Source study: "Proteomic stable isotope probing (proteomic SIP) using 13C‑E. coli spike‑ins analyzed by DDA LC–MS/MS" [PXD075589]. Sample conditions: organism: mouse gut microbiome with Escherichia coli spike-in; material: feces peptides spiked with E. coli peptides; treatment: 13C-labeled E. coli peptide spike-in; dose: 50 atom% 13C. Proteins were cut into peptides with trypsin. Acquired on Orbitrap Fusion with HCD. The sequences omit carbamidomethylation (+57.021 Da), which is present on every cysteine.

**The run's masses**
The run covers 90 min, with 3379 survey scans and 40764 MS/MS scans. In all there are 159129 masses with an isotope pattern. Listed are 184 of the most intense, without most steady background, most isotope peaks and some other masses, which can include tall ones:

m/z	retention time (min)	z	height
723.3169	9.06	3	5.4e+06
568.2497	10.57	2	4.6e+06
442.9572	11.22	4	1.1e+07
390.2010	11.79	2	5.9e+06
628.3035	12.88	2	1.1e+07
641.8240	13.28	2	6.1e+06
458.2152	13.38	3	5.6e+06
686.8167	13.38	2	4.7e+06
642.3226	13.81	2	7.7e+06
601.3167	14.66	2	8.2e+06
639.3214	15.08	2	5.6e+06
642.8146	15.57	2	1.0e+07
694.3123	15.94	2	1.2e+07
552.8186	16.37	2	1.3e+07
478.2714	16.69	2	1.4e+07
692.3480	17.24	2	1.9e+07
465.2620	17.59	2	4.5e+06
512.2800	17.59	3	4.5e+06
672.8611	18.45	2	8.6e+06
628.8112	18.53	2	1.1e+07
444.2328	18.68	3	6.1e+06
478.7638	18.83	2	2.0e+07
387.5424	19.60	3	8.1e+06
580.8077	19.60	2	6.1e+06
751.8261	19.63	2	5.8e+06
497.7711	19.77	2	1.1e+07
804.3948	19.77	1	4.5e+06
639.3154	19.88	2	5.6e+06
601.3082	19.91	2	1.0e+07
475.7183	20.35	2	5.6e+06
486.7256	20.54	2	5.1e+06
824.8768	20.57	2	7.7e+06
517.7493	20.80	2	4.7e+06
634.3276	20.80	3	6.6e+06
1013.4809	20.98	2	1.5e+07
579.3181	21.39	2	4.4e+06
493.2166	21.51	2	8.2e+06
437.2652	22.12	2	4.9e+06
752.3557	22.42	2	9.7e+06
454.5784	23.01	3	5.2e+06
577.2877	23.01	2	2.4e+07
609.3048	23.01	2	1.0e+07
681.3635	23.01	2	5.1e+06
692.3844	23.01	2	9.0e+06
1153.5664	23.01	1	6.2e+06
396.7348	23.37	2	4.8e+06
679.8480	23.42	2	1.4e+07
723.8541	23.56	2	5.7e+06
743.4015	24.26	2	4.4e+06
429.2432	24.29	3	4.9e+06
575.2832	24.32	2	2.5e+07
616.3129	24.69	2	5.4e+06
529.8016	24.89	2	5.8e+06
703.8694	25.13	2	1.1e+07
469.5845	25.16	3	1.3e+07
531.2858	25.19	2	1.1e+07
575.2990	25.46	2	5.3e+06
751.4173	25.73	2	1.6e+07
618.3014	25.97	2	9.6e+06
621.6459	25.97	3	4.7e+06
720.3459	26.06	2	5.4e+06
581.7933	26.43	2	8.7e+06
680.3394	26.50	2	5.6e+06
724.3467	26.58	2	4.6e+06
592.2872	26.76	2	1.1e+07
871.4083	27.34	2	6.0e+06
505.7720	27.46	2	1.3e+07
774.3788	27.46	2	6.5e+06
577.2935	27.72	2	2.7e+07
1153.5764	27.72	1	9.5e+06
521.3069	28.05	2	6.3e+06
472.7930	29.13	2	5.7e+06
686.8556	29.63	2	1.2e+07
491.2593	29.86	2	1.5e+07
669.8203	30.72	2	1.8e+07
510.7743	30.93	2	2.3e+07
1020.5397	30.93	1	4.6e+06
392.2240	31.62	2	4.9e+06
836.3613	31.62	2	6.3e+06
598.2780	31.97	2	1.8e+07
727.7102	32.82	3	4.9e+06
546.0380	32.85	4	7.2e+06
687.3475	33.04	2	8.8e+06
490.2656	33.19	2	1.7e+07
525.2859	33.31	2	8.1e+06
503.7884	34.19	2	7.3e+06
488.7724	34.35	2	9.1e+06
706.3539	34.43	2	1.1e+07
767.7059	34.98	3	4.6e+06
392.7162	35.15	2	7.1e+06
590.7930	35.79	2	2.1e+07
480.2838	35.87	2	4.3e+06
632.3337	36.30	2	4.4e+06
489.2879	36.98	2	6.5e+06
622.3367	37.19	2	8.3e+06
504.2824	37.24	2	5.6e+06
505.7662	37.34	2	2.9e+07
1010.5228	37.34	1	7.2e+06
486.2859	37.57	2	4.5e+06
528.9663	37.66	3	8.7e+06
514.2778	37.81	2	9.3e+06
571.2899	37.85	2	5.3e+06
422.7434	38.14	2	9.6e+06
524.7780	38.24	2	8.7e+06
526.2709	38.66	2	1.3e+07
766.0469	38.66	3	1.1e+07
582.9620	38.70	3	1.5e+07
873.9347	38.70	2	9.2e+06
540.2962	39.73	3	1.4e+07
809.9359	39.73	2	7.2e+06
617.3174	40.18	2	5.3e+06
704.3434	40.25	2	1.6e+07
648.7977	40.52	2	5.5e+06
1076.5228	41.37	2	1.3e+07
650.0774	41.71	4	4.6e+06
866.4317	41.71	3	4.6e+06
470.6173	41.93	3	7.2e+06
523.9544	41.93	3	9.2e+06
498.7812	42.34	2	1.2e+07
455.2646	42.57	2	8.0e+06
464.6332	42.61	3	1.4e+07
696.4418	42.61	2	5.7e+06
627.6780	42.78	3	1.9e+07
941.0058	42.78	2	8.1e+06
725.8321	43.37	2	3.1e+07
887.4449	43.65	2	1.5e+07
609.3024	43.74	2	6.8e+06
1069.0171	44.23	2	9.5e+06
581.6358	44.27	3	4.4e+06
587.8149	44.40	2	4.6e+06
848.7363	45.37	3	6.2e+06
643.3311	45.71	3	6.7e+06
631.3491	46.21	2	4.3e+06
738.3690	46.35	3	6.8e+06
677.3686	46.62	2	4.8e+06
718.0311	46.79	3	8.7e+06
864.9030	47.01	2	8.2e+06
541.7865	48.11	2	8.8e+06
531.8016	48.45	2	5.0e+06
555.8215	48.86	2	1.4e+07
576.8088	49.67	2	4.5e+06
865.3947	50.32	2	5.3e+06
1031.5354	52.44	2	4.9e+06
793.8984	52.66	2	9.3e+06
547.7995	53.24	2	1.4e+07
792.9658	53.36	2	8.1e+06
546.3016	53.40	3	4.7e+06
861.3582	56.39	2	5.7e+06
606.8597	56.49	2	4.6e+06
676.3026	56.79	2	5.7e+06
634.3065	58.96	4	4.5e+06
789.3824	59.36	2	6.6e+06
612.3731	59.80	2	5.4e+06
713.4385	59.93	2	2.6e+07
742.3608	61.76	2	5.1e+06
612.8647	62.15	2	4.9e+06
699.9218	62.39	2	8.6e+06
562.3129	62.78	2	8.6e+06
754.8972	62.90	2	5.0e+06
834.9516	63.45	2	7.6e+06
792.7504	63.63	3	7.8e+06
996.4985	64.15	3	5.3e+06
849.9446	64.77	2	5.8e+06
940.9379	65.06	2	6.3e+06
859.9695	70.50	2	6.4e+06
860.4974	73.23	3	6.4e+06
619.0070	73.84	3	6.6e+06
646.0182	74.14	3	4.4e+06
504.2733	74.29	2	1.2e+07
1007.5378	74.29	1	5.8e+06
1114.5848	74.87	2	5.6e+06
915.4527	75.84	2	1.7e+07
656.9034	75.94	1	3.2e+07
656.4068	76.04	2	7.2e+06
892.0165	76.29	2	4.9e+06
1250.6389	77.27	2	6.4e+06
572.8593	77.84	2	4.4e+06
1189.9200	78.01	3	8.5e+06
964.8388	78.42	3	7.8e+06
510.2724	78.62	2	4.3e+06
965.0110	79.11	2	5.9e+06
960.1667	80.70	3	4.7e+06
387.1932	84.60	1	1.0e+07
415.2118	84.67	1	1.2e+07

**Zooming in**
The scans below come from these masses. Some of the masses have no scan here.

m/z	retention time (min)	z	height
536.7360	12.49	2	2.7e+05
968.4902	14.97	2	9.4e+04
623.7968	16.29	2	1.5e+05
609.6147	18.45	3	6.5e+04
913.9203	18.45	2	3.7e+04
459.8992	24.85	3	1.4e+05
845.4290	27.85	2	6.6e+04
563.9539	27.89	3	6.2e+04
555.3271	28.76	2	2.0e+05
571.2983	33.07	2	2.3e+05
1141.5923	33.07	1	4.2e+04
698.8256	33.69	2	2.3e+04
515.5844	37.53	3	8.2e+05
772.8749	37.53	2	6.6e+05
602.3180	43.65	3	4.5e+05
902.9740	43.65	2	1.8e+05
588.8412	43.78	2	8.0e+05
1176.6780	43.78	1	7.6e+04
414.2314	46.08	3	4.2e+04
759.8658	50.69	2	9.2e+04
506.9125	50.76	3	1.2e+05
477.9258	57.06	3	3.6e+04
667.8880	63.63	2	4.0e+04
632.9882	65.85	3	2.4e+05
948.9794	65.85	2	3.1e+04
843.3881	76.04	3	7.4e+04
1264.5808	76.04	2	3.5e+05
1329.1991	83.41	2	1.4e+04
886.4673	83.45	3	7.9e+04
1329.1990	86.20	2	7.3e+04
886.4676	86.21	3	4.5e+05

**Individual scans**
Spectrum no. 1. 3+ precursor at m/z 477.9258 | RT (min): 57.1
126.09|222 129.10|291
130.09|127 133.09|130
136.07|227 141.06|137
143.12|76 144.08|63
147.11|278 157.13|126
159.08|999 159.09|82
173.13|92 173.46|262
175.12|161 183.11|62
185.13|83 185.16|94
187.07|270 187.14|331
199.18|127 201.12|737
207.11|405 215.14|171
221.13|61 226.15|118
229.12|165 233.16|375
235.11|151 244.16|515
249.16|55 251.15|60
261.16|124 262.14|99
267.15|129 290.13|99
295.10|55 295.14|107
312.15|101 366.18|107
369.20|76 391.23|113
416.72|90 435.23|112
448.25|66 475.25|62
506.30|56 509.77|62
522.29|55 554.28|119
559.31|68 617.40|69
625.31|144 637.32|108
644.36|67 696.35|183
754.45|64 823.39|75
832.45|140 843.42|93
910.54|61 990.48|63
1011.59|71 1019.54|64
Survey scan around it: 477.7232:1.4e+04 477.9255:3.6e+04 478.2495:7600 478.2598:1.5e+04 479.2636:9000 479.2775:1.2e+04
Interpreted peaks:
129.10: y1-H2O
130.09: y1-NH3
147.11: y1
159.08: a2
187.07: b2
226.15: y2-H2O
244.16: y2
391.23: y3
506.30: y9++
617.40: y5
754.45: y6
910.54: y8
1011.59: y9
Candidate: DASFTGVHILFPK
Chance of being right: 99%

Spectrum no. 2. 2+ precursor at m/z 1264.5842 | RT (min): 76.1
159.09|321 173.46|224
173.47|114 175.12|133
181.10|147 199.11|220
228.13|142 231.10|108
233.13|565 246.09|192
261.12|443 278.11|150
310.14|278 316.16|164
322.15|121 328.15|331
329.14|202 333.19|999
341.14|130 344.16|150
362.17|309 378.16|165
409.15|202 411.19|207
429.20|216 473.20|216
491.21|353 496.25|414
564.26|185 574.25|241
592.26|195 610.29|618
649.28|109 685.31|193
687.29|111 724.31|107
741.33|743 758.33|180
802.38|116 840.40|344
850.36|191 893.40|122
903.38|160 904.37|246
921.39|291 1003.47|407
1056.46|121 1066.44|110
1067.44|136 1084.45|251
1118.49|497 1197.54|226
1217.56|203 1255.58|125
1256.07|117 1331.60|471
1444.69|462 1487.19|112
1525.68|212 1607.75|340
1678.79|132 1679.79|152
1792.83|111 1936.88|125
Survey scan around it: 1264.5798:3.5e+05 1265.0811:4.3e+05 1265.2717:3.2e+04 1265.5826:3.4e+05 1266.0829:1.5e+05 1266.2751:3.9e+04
Interpreted peaks:
159.09: Imm-W
181.10: internal PT-H2O
199.11: internal PT
228.13: internal LN
231.10: internal TE
233.13: a2
246.09: internal MN
261.12: b2
278.11: internal NY
310.14: internal PTE-H2O
316.16: y2-NH3
328.15: internal PTE
329.14: internal NVD
333.19: y2
344.16: b3-H2O
362.17: b3
378.16: internal VDY
409.15: internal MNY
429.20: internal PTET
473.20: b4-H2O
491.21: b4
496.25: y3
564.26: a5
574.25: b5-H2O
592.26: b5
610.29: y4
649.28: b6
724.31: y5-NH3
741.33: y5
840.40: y6
850.36: b8
893.40: a9
903.38: b9-H2O
904.37: b9-NH3
921.39: b9
1003.47: y7
1056.46: a10
1066.44: b10-H2O
1067.44: b10-H2O isotope
1084.45: b10
1118.49: y8
1197.54: b11
1217.56: y9
1331.60: y10
1444.69: y11
1525.68: b14
1607.75: y12
1678.79: y13
1679.79: y13 isotope
1792.83: y14
1936.88: y16
Candidate: YPTETGSNAYLNVDYVMNYWK
Chance of being right: 90%

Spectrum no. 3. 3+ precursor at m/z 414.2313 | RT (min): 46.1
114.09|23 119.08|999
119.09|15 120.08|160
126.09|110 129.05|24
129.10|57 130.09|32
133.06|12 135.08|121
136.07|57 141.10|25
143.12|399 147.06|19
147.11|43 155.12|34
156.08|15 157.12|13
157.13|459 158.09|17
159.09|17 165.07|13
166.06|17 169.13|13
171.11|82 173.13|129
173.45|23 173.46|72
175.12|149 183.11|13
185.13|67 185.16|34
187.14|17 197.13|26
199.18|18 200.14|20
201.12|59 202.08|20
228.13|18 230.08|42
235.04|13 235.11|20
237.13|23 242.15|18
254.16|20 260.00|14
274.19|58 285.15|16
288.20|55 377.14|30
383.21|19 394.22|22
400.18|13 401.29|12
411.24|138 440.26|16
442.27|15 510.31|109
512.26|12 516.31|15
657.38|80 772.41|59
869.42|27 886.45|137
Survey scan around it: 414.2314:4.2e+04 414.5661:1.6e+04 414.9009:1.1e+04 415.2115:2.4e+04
Interpreted peaks:
120.08: Imm-F
157.13: a2
158.09: y1-NH3
175.12: y1
185.13: b2
242.15: b3
274.19: y2
285.15: internal GIN
377.14: internal NDF
394.22: y3-NH3
400.18: internal GIND
411.24: y3
510.31: y4
657.38: y5
772.41: y6
869.42: y7-NH3
886.45: y7
Candidate: AIGINDFVHVR
Chance of being right: 99%

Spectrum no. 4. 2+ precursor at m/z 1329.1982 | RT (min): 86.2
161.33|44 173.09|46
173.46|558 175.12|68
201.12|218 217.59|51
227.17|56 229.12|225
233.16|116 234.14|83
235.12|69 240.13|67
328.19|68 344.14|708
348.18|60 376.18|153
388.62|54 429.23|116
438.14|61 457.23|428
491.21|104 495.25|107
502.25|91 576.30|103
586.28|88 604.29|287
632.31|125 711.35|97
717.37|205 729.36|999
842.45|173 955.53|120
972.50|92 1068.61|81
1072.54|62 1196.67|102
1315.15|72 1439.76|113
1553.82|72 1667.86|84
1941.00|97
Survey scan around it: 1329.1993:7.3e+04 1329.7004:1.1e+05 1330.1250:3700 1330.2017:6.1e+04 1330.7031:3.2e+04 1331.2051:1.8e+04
Interpreted peaks:
201.12: a2
227.17: internal LL
229.12: b2
234.14: y2
235.12: internal PH
344.14: b3
348.18: y3
376.18: internal DIF
429.23: a4
457.23: b4
495.25: y4
576.30: a5
586.28: b5-H2O
604.29: b5
632.31: y5
711.35: y6-H2O
717.37: b6
729.36: y6
842.45: y7
955.53: y8
972.50: b9-H2O
1068.61: y9
1196.67: y11
1439.76: y13
1667.86: y15
1941.00: y18
Candidate: DLDIFLSSVDINEGALLLPHFNSK
Chance of being right: 99%

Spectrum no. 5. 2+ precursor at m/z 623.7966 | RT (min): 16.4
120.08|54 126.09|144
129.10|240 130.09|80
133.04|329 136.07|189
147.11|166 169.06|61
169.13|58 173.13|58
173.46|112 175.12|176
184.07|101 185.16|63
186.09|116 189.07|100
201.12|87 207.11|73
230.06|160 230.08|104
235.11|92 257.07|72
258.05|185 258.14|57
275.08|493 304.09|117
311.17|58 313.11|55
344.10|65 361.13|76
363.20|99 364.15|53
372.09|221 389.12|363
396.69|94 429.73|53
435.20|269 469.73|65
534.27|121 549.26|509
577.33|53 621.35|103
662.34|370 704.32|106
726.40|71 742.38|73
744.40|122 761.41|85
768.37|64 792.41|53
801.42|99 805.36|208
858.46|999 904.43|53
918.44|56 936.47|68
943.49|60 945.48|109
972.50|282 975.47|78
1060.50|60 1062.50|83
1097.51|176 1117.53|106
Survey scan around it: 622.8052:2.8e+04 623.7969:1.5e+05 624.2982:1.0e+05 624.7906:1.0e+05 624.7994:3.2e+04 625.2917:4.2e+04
Interpreted peaks:
133.04: a1
175.12: y1
257.07: b2-H2O
258.05: b2-NH3
275.08: b2
311.17: internal NPV
361.13: a3
363.20: y3
372.09: b3-NH3
389.12: b3
429.73: y8++
549.26: y5
662.34: y6
761.41: y7
858.46: y8
972.50: y9
Candidate: CNNPVLGETSR
Chance of being right: 99%

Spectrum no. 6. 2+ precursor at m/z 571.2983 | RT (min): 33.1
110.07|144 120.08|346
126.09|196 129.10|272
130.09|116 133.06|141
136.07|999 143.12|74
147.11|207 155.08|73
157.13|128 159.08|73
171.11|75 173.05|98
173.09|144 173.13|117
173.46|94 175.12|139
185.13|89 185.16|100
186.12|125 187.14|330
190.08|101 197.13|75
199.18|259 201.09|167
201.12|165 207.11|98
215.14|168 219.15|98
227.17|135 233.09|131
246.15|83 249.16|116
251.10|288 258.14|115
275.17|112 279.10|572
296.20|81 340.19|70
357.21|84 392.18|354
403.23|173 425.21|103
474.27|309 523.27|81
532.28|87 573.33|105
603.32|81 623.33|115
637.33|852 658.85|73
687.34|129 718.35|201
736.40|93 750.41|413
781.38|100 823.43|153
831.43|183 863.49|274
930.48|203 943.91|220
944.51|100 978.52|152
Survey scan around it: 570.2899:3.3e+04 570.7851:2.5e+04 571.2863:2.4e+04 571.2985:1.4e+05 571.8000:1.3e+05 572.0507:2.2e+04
Interpreted peaks:
129.10: y1-H2O
130.09: y1-NH3
136.07: Imm-Y
147.11: y1
199.18: internal LI-CO
227.17: internal LI
251.10: a2
258.14: y2-NH3
275.17: y2
279.10: b2
392.18: b3
403.23: y4
474.27: y5
637.33: y6
750.41: y7
863.49: y8
978.52: y9
Candidate: YDLIYAGAQK
Chance of being right: 99%

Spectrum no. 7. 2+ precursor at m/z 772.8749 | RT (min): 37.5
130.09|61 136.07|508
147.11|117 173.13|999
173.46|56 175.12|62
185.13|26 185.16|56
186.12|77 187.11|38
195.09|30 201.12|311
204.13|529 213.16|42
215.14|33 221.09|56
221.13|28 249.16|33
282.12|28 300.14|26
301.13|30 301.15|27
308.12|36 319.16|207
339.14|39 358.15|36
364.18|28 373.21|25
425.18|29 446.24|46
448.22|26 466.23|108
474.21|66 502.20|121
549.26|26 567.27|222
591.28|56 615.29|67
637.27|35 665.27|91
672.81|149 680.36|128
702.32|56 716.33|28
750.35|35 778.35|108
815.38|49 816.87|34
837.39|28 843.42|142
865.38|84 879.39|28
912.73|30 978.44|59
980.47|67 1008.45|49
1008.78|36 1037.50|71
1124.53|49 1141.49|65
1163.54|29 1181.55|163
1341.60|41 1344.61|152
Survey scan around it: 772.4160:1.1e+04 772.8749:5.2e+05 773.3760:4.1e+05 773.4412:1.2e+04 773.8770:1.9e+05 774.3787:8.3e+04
Interpreted peaks:
130.09: y1-NH3
136.07: Imm-Y
147.11: y1
173.13: a2
186.12: y2-H2O
187.11: y2-NH3
195.09: internal GH
201.12: b2
204.13: y2
215.14: internal IT
221.09: internal YG
282.12: internal SGH
301.13: internal HY
301.15: y3-H2O
308.12: internal YGS
319.16: y3
339.14: internal GSGH
358.15: internal GHY
364.18: b3
448.22: y4-H2O
466.23: y4
549.26: y5-H2O
567.27: y5
591.28: y11++
672.81: y12++
680.36: y6
702.32: b7
837.39: a8
843.42: y7
865.38: b8
980.47: y8
1037.50: y9
1124.53: y10
1163.54: y11-H2O
1181.55: y11
1341.60: b12
1344.61: y12
Candidate: SIYGSGHYITFDGK
Chance of being right: 99%

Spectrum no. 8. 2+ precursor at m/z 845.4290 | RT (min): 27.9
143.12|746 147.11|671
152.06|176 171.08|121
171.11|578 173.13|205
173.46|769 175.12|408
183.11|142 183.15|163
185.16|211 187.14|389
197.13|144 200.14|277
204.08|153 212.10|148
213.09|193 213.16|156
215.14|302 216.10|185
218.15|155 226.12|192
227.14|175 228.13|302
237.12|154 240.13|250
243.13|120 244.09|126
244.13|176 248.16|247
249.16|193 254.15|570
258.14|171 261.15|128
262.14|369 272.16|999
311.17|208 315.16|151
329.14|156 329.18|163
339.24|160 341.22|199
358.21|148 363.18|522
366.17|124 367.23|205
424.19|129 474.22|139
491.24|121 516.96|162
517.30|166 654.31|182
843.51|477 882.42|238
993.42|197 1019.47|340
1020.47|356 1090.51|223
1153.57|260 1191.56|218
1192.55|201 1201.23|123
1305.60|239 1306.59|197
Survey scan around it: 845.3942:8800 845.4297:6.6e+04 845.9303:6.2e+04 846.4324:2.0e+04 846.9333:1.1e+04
Interpreted peaks:
143.12: a2
147.11: y1
171.11: b2
244.13: y2-H2O
254.15: b3-H2O
262.14: y2
272.16: b3
311.17: internal TIN-H2O
329.18: internal TIN
363.18: y3
366.17: internal HVE
367.23: b4-H2O
424.19: internal NTAH
474.22: y4-NH3
491.24: y4
654.31: y5
882.42: y7
1019.47: y8
1020.47: y8 isotope
1090.51: y9
1191.56: y10
1305.60: y11
Candidate: GITINTAHVEYQTDK
Chance of being right: 99%

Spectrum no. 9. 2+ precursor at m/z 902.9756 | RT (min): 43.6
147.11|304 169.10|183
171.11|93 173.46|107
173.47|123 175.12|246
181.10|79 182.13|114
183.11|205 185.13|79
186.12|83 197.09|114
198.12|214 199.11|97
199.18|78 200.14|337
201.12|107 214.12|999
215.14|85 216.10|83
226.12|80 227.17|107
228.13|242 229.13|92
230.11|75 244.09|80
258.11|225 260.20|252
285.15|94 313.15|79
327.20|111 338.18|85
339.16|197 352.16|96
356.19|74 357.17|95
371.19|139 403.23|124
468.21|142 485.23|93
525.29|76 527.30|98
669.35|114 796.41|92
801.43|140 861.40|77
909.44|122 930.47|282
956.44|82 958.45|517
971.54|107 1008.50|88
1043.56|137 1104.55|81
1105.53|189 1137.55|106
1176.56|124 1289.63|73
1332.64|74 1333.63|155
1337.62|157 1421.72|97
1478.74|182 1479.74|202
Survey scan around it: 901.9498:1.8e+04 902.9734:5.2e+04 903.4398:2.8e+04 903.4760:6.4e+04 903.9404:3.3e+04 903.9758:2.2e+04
Interpreted peaks:
147.11: y1
186.12: a2
197.09: b2-NH3
214.12: b2
260.20: y2
285.15: internal NIG
327.20: b3
796.41: y14++
971.54: y8
1104.55: b10
1332.64: b12
1421.72: y12
1478.74: y13
1479.74: y13 isotope
Candidate: VNIGSSFENRPMNVLK
Chance of being right: 99%

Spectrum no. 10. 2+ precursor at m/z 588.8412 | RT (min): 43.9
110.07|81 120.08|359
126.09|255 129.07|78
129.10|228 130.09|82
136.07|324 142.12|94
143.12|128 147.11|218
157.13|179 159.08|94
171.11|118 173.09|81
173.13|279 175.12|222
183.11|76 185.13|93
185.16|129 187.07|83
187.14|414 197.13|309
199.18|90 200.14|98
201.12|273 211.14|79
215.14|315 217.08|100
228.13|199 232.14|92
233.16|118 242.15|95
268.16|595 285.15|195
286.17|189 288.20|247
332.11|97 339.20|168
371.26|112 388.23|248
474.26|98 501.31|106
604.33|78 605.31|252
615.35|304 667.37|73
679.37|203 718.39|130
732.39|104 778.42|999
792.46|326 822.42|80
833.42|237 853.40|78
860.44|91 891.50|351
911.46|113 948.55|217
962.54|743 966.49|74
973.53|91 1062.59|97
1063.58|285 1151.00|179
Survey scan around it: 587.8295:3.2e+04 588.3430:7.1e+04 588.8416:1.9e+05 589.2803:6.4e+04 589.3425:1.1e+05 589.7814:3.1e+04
Interpreted peaks:
136.07: Imm-Y
143.12: internal LG-CO
157.13: internal AI-CO
171.11: internal LG
173.09: internal TA
175.12: y1
185.13: internal AI
187.14: a2
197.13: b2-H2O
200.14: internal NL-CO
215.14: b2
228.13: internal NL
232.14: y2
268.16: b3-H2O
285.15: internal NLG
286.17: b3
388.23: y4
501.31: y5
615.35: y6
778.42: y7
891.50: y8
962.54: y9
1063.58: y10
Candidate: ITAIYNLGVGR
Chance of being right: 99%

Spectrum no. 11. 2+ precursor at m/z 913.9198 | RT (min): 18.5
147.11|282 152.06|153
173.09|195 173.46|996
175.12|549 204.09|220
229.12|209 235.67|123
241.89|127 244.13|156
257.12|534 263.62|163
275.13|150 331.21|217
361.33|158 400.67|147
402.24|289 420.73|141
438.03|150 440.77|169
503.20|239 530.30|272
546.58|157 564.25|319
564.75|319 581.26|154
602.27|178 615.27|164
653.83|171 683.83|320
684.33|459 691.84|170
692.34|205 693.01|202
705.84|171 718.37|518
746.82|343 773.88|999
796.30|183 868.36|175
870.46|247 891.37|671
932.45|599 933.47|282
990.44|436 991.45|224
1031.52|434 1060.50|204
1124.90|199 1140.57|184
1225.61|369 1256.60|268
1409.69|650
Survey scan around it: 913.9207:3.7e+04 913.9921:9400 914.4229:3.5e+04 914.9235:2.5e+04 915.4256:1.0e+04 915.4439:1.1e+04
Interpreted peaks:
173.09: a2
175.12: y1
257.12: internal QAG
331.21: y3
402.24: y4
530.30: y5
796.30: b8
932.45: y8
1031.52: y9
1225.61: y11
1409.69: y13
Candidate: EAGCPSGHVCEIQAGVR
Chance of being right: 99%

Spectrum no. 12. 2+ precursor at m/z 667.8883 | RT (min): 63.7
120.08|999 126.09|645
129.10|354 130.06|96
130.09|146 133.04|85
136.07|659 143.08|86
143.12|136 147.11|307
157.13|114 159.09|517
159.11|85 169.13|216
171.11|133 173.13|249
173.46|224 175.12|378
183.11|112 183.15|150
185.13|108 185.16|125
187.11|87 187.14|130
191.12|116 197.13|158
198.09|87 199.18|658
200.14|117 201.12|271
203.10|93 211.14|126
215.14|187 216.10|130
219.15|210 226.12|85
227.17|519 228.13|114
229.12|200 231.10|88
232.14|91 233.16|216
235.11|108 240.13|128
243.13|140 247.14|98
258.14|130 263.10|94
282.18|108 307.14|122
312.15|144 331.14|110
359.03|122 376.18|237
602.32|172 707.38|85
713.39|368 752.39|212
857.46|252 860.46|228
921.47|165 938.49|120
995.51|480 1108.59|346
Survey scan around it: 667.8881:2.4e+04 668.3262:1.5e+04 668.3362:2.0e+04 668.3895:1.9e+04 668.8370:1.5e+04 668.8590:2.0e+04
Interpreted peaks:
120.08: Imm-F
175.12: y1
199.18: a2
227.17: b2
240.13: internal IGS-H2O
258.14: internal IGS
376.18: internal EFV
752.39: y6
921.47: y8-NH3
938.49: y8
995.51: y9
1108.59: y10
Candidate: ILIGSVTEFVTR
Chance of being right: 90%

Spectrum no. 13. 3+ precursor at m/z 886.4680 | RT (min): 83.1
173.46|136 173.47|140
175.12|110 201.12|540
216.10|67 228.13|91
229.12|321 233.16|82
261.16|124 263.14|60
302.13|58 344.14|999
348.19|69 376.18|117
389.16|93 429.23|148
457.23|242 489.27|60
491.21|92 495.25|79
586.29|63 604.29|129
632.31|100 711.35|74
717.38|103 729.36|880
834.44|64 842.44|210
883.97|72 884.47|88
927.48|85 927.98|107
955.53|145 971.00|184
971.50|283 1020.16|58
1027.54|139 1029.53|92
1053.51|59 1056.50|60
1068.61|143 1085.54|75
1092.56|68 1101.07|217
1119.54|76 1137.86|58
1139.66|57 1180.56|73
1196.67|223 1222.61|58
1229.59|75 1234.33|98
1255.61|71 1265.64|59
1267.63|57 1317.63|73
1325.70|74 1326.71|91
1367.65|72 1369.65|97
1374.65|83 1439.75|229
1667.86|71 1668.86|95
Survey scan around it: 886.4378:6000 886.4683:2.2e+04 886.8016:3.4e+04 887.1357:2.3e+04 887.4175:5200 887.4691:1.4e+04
Same neutral mass as scan 4, in a different charge state, but 3 min earlier. The peaks in common include that scan's y5, y6, y7, y8, y9, y11, y13 and y15.
Interpreted peaks:
201.12: a2
228.13: internal IN
229.12: b2
233.16: internal IF-CO
261.16: internal IF
302.13: internal SVD
344.14: b3
348.19: y3
376.18: internal DIF
389.16: internal SSVD
429.23: a4
457.23: b4
489.27: internal LDIF
495.25: y4
586.29: b5-H2O
604.29: b5
632.31: y5
711.35: y6-H2O
717.38: b6
729.36: y6
834.44: y15++
842.44: y7
883.97: y16++
884.47: y16++ isotope
927.48: y17++
927.98: y17++ isotope
955.53: y8
971.00: y18++
971.50: y18++ isotope
1027.54: y19++
1068.61: y9
1092.56: y20-NH3++
1101.07: y20++
1139.66: y10
1196.67: y11
1325.70: y12
1326.71: y12 isotope
1439.75: y13
1667.86: y15
1668.86: y15 isotope
Candidate: DLDIFLSSVDINEGALLLPHFNSK
Chance of being right: 99%

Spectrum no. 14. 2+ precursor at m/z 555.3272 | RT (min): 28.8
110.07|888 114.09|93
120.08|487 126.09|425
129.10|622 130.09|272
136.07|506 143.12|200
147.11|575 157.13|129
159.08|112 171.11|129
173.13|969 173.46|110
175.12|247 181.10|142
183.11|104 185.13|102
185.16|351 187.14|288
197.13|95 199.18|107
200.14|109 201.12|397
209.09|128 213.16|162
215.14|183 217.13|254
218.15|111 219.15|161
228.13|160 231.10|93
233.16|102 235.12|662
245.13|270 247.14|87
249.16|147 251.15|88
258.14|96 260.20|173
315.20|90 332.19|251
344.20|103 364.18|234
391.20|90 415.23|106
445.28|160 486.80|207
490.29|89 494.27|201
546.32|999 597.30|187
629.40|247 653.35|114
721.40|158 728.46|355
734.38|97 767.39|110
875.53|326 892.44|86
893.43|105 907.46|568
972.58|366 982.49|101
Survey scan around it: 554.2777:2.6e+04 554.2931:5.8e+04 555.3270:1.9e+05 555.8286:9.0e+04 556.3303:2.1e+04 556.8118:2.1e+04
Interpreted peaks:
110.07: Imm-H
120.08: Imm-F
129.10: y1-H2O
130.09: y1-NH3
143.12: internal VA-CO
147.11: y1
157.13: internal AI-CO
171.11: internal VA
185.13: internal AI
200.14: y2-H2O
201.12: y2-NH3
217.13: internal PF-CO
218.15: y2
219.15: internal FV-CO
228.13: internal IGG
235.12: b2
245.13: internal PF
247.14: internal FV
258.14: y3-NH3
315.20: y7++
332.19: y4
344.20: internal PFV
364.18: b3-H2O
415.23: internal PFVA
445.28: y5
486.80: y10++
546.32: parent-H2O++
629.40: y7
728.46: y8
875.53: y9
972.58: y10
Candidate: HPFVAIIGGAK
Chance of being right: 99%

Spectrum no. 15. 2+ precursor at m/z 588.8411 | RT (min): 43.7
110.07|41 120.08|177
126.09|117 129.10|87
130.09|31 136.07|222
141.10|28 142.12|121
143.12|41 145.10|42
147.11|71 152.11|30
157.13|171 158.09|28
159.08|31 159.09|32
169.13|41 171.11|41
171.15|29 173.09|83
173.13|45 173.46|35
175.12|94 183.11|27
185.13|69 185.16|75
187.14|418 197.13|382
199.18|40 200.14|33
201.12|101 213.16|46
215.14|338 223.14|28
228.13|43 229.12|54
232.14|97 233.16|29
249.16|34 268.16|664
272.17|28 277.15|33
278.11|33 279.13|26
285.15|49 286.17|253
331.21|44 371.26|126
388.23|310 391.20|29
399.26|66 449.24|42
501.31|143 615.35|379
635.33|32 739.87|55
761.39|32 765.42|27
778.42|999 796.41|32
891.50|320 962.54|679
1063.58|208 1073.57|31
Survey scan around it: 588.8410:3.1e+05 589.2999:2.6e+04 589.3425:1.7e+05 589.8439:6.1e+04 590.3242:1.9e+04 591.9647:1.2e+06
Same precursor as scan 10 and at about the same time. Recurring here: scan 10's y2, y4, y5, y6, y7, y8, y9 and y10.
Interpreted peaks:
136.07: Imm-Y
143.12: internal LG-CO
145.10: internal TA-CO
157.13: internal AI-CO
158.09: y1-NH3
171.11: internal LG
173.09: internal TA
175.12: y1
185.13: internal AI
187.14: a2
197.13: b2-H2O
200.14: internal NL-CO
215.14: b2
228.13: internal NL
232.14: y2
249.16: internal IY-CO
268.16: b3-H2O
277.15: internal IY
278.11: internal YN
285.15: internal NLG
286.17: b3
331.21: y3
371.26: a4
388.23: y4
391.20: internal IYN
399.26: b4
449.24: internal TAIY
501.31: y5
615.35: y6
761.39: y7-NH3
778.42: y7
891.50: y8
962.54: y9
1063.58: y10
Candidate: ITAIYNLGVGR
Chance of being right: 99%

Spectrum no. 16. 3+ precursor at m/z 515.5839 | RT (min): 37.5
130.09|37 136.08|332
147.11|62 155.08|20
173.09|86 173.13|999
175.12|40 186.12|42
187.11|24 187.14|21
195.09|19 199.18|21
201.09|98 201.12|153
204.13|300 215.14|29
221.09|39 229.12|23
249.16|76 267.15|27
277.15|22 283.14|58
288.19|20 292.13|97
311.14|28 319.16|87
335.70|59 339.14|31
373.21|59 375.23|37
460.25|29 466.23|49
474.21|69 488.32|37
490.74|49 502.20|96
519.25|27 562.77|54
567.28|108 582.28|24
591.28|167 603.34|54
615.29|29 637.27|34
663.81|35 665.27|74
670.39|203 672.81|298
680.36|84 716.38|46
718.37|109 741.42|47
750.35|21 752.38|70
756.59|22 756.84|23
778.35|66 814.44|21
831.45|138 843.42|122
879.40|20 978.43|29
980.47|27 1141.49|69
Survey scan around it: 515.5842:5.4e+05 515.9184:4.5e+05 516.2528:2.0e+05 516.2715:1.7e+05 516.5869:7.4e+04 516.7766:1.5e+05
Same neutral mass as scan 7, in a different charge state and at about the same time. Recurring here: that scan's y3, y4, y5, y6, y7, y8, y11++ and y12++.
Interpreted peaks:
130.09: y1-NH3
136.08: Imm-Y
147.11: y1
173.13: a2
186.12: y2-H2O
187.11: y2-NH3
187.14: internal IT-CO
195.09: internal GH
201.12: b2
204.13: y2
215.14: internal IT
221.09: internal YG
249.16: internal IY-CO
277.15: internal IY
319.16: y3
339.14: internal GSGH
466.23: y4
490.74: y8++
519.25: y9++
562.77: y10++
567.28: y5
582.28: y11-H2O++
591.28: y11++
663.81: y12-H2O++
672.81: y12++
680.36: y6
843.42: y7
980.47: y8
Candidate: SIYGSGHYITFDGK
Chance of being right: 99%

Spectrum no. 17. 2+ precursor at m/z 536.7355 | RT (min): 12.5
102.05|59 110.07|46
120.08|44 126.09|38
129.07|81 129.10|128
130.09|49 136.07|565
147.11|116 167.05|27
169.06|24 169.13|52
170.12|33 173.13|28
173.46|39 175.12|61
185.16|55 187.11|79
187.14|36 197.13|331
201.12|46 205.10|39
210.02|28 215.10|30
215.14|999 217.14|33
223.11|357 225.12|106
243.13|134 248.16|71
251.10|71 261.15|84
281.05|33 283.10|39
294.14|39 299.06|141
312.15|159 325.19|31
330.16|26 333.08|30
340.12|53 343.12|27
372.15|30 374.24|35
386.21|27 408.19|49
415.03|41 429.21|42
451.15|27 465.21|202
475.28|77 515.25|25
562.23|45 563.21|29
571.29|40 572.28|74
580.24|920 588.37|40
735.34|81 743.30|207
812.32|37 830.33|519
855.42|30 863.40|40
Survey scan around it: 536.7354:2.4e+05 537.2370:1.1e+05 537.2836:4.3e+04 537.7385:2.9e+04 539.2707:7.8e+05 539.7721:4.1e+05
Interpreted peaks: none
Candidate: unidentified

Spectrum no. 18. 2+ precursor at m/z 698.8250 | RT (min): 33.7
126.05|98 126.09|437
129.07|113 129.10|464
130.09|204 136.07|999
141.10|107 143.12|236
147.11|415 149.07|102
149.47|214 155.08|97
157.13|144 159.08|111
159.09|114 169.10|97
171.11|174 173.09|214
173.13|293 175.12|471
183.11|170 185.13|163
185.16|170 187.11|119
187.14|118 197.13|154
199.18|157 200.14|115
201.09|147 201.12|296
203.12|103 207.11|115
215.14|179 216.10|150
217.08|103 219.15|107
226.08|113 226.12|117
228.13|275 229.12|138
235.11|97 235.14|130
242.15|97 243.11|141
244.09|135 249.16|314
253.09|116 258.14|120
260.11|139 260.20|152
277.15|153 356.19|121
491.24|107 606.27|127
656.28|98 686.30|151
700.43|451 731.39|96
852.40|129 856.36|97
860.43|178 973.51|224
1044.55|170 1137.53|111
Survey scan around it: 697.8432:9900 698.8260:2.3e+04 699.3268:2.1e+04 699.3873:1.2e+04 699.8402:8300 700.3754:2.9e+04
Interpreted peaks:
129.10: y1-H2O
130.09: y1-NH3
147.11: y1
258.14: y2-H2O
260.11: b2
491.24: y4
1137.53: y10
Candidate: MQDEFALASQEK
Chance of being right: 30%

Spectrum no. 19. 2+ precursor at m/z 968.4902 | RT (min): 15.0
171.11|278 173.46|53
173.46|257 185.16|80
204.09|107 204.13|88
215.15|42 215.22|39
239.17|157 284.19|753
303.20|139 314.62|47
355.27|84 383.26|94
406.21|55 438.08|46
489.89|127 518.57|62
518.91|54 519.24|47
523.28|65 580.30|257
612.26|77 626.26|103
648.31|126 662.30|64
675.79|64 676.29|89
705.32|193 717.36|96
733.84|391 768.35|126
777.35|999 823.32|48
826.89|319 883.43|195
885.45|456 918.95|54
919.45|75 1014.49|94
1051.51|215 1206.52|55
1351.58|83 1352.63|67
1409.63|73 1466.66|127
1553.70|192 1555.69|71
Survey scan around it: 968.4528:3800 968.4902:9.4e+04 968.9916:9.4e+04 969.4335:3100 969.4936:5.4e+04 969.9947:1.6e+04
Interpreted peaks: none
Candidate: no confident match

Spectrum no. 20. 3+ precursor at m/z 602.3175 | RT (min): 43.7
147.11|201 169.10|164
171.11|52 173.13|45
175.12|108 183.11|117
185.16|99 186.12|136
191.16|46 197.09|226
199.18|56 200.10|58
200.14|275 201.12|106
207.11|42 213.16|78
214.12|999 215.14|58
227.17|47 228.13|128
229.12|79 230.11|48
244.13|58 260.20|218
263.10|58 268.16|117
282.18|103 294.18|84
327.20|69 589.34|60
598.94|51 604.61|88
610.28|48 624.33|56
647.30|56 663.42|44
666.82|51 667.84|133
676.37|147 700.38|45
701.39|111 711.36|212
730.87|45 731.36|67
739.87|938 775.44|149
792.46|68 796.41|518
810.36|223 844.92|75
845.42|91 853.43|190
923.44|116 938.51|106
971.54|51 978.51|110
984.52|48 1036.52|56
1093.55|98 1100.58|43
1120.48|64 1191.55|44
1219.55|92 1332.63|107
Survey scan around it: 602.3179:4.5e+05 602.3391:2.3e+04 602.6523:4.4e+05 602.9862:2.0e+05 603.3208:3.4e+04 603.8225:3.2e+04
The same neutral mass as scan 9, at another charge and at about the same time. Recurring here: that scan's b2, b3, b12, y1, y2, y8 and y14++.
Interpreted peaks:
147.11: y1
171.11: internal IG
185.16: internal VL-CO
186.12: a2
197.09: b2-NH3
200.14: internal NI-CO
213.16: internal VL
214.12: b2
228.13: internal NI
260.20: y2
327.20: b3
624.33: y10++
666.82: b12++
667.84: y11++
701.39: y6
711.36: y12++
730.87: y13-H2O++
731.36: y13-NH3++
739.87: y13++
796.41: y14++
844.92: y15-NH3++
845.42: y15-NH3++ isotope
853.43: y15++
971.54: y8
1100.58: y9
1332.63: b12
Candidate: VNIGSSFENRPMNVLK
Chance of being right: 99%

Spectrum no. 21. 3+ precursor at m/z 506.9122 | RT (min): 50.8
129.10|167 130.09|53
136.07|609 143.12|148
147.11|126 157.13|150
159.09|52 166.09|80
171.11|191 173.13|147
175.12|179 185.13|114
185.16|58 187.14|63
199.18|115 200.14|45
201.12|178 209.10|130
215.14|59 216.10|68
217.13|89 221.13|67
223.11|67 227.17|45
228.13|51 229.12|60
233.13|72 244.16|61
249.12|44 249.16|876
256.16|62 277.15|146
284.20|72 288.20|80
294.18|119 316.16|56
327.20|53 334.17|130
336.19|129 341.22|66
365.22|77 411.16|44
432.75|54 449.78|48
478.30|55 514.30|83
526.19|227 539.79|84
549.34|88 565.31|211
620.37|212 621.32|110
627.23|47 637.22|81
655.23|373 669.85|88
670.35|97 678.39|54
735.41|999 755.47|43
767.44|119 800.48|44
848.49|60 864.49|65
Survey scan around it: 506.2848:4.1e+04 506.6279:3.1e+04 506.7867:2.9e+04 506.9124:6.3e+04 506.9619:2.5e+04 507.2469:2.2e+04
Interpreted peaks:
129.10: y1-H2O
130.09: y1-NH3
147.11: y1
209.10: b2
256.16: internal AAL
277.15: y2-NH3
294.18: y2
316.16: internal PFA
327.20: internal AALA
365.22: y3
411.16: b4
432.75: y8++
478.30: y4
526.19: b5
549.34: y5
620.37: y6
627.23: a6
637.22: b6-H2O
655.23: b6
767.44: y7
864.49: y8
Candidate: HASDDEPFAALAFK
Chance of being right: 99%

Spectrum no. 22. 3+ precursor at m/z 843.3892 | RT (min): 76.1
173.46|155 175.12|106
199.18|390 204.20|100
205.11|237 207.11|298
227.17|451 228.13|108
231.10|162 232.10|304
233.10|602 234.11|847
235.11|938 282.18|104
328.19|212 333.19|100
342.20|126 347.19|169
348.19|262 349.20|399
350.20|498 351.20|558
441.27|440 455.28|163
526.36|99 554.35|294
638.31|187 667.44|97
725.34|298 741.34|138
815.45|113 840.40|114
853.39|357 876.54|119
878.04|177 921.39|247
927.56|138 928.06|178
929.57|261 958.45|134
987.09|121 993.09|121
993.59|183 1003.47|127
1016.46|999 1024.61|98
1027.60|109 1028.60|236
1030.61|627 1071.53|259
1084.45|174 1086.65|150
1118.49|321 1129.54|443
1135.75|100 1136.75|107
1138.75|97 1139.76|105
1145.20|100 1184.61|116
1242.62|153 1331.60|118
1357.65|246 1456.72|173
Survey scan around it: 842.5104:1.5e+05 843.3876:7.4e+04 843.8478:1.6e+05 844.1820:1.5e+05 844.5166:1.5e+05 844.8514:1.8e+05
Same neutral mass as scan 2, in a different charge state and at about the same time. Recurring here: that scan's b9, b10, y2, y5, y6, y7, y8 and y10.
Interpreted peaks:
333.19: y2
741.34: y5
840.40: y6
921.39: b9
1003.47: y7
1084.45: b10
1118.49: y8
1331.60: y10
Candidate: YPTETGSNAYLNVDYVMNYWK
Chance of being right: 90%

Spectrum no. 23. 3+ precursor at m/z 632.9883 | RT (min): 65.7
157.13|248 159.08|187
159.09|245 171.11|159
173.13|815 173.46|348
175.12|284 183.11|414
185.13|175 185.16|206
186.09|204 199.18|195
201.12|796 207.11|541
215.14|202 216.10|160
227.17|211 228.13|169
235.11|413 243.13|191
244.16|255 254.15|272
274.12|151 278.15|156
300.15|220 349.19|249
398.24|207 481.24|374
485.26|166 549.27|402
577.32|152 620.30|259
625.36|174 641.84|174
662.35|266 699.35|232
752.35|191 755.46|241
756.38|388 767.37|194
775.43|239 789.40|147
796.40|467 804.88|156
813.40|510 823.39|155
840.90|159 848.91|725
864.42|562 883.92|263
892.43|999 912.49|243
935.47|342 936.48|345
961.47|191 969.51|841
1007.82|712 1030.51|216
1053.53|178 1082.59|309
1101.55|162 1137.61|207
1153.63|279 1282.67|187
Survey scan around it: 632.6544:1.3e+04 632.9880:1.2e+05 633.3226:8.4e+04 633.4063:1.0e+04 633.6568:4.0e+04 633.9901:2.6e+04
Interpreted peaks:
157.13: internal AI-CO
159.08: internal SA
171.11: internal IG
173.13: a2
183.11: b2-H2O
185.13: internal AI
186.09: internal AN
199.18: internal LI-CO
201.12: b2
227.17: internal LI
244.16: a3
254.15: b3-H2O
278.15: y2
349.19: y3
485.26: y9++
549.27: y5
577.32: y11++
641.84: y12++
662.35: y6
699.35: y13++
756.38: y14++
775.43: y7
804.88: y15-NH3++
813.40: y15++
848.91: y16++
883.92: y17-NH3++
892.43: y17++
912.49: y8
969.51: y9
1082.59: y10
1153.63: y11
1282.67: y12
Candidate: ISANNDEAIGHLIAEAMK
Chance of being right: 99%

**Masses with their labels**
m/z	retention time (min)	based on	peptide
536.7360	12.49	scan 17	unlabelled
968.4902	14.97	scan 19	unlabelled
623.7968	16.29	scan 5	CNNPVLGETSR
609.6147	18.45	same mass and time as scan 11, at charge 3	EAGCPSGHVCEIQAGVR
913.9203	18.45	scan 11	EAGCPSGHVCEIQAGVR
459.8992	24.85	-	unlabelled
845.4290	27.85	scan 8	GITINTAHVEYQTDK
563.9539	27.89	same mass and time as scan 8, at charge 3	GITINTAHVEYQTDK
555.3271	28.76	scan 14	HPFVAIIGGAK
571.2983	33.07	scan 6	YDLIYAGAQK
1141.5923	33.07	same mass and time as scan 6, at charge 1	YDLIYAGAQK
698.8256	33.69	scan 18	MQDEFALASQEK (only a guess)
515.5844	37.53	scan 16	SIYGSGHYITFDGK
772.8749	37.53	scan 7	SIYGSGHYITFDGK
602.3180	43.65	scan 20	VNIGSSFENRPMNVLK
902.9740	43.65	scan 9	VNIGSSFENRPMNVLK
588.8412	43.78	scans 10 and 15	ITAIYNLGVGR
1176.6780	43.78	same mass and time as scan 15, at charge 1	ITAIYNLGVGR
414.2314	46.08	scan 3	AIGINDFVHVR
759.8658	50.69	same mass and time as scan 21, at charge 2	HASDDEPFAALAFK
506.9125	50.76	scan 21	HASDDEPFAALAFK
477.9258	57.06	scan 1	DASFTGVHILFPK
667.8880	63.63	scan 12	ILIGSVTEFVTR
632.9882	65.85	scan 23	ISANNDEAIGHLIAEAMK
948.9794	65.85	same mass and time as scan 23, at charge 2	ISANNDEAIGHLIAEAMK
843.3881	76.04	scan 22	YPTETGSNAYLNVDYVMNYWK
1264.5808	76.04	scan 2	YPTETGSNAYLNVDYVMNYWK
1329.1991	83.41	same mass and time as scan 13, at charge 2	DLDIFLSSVDINEGALLLPHFNSK
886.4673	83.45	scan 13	DLDIFLSSVDINEGALLLPHFNSK
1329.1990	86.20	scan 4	DLDIFLSSVDINEGALLLPHFNSK
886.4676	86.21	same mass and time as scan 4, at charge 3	DLDIFLSSVDINEGALLLPHFNSK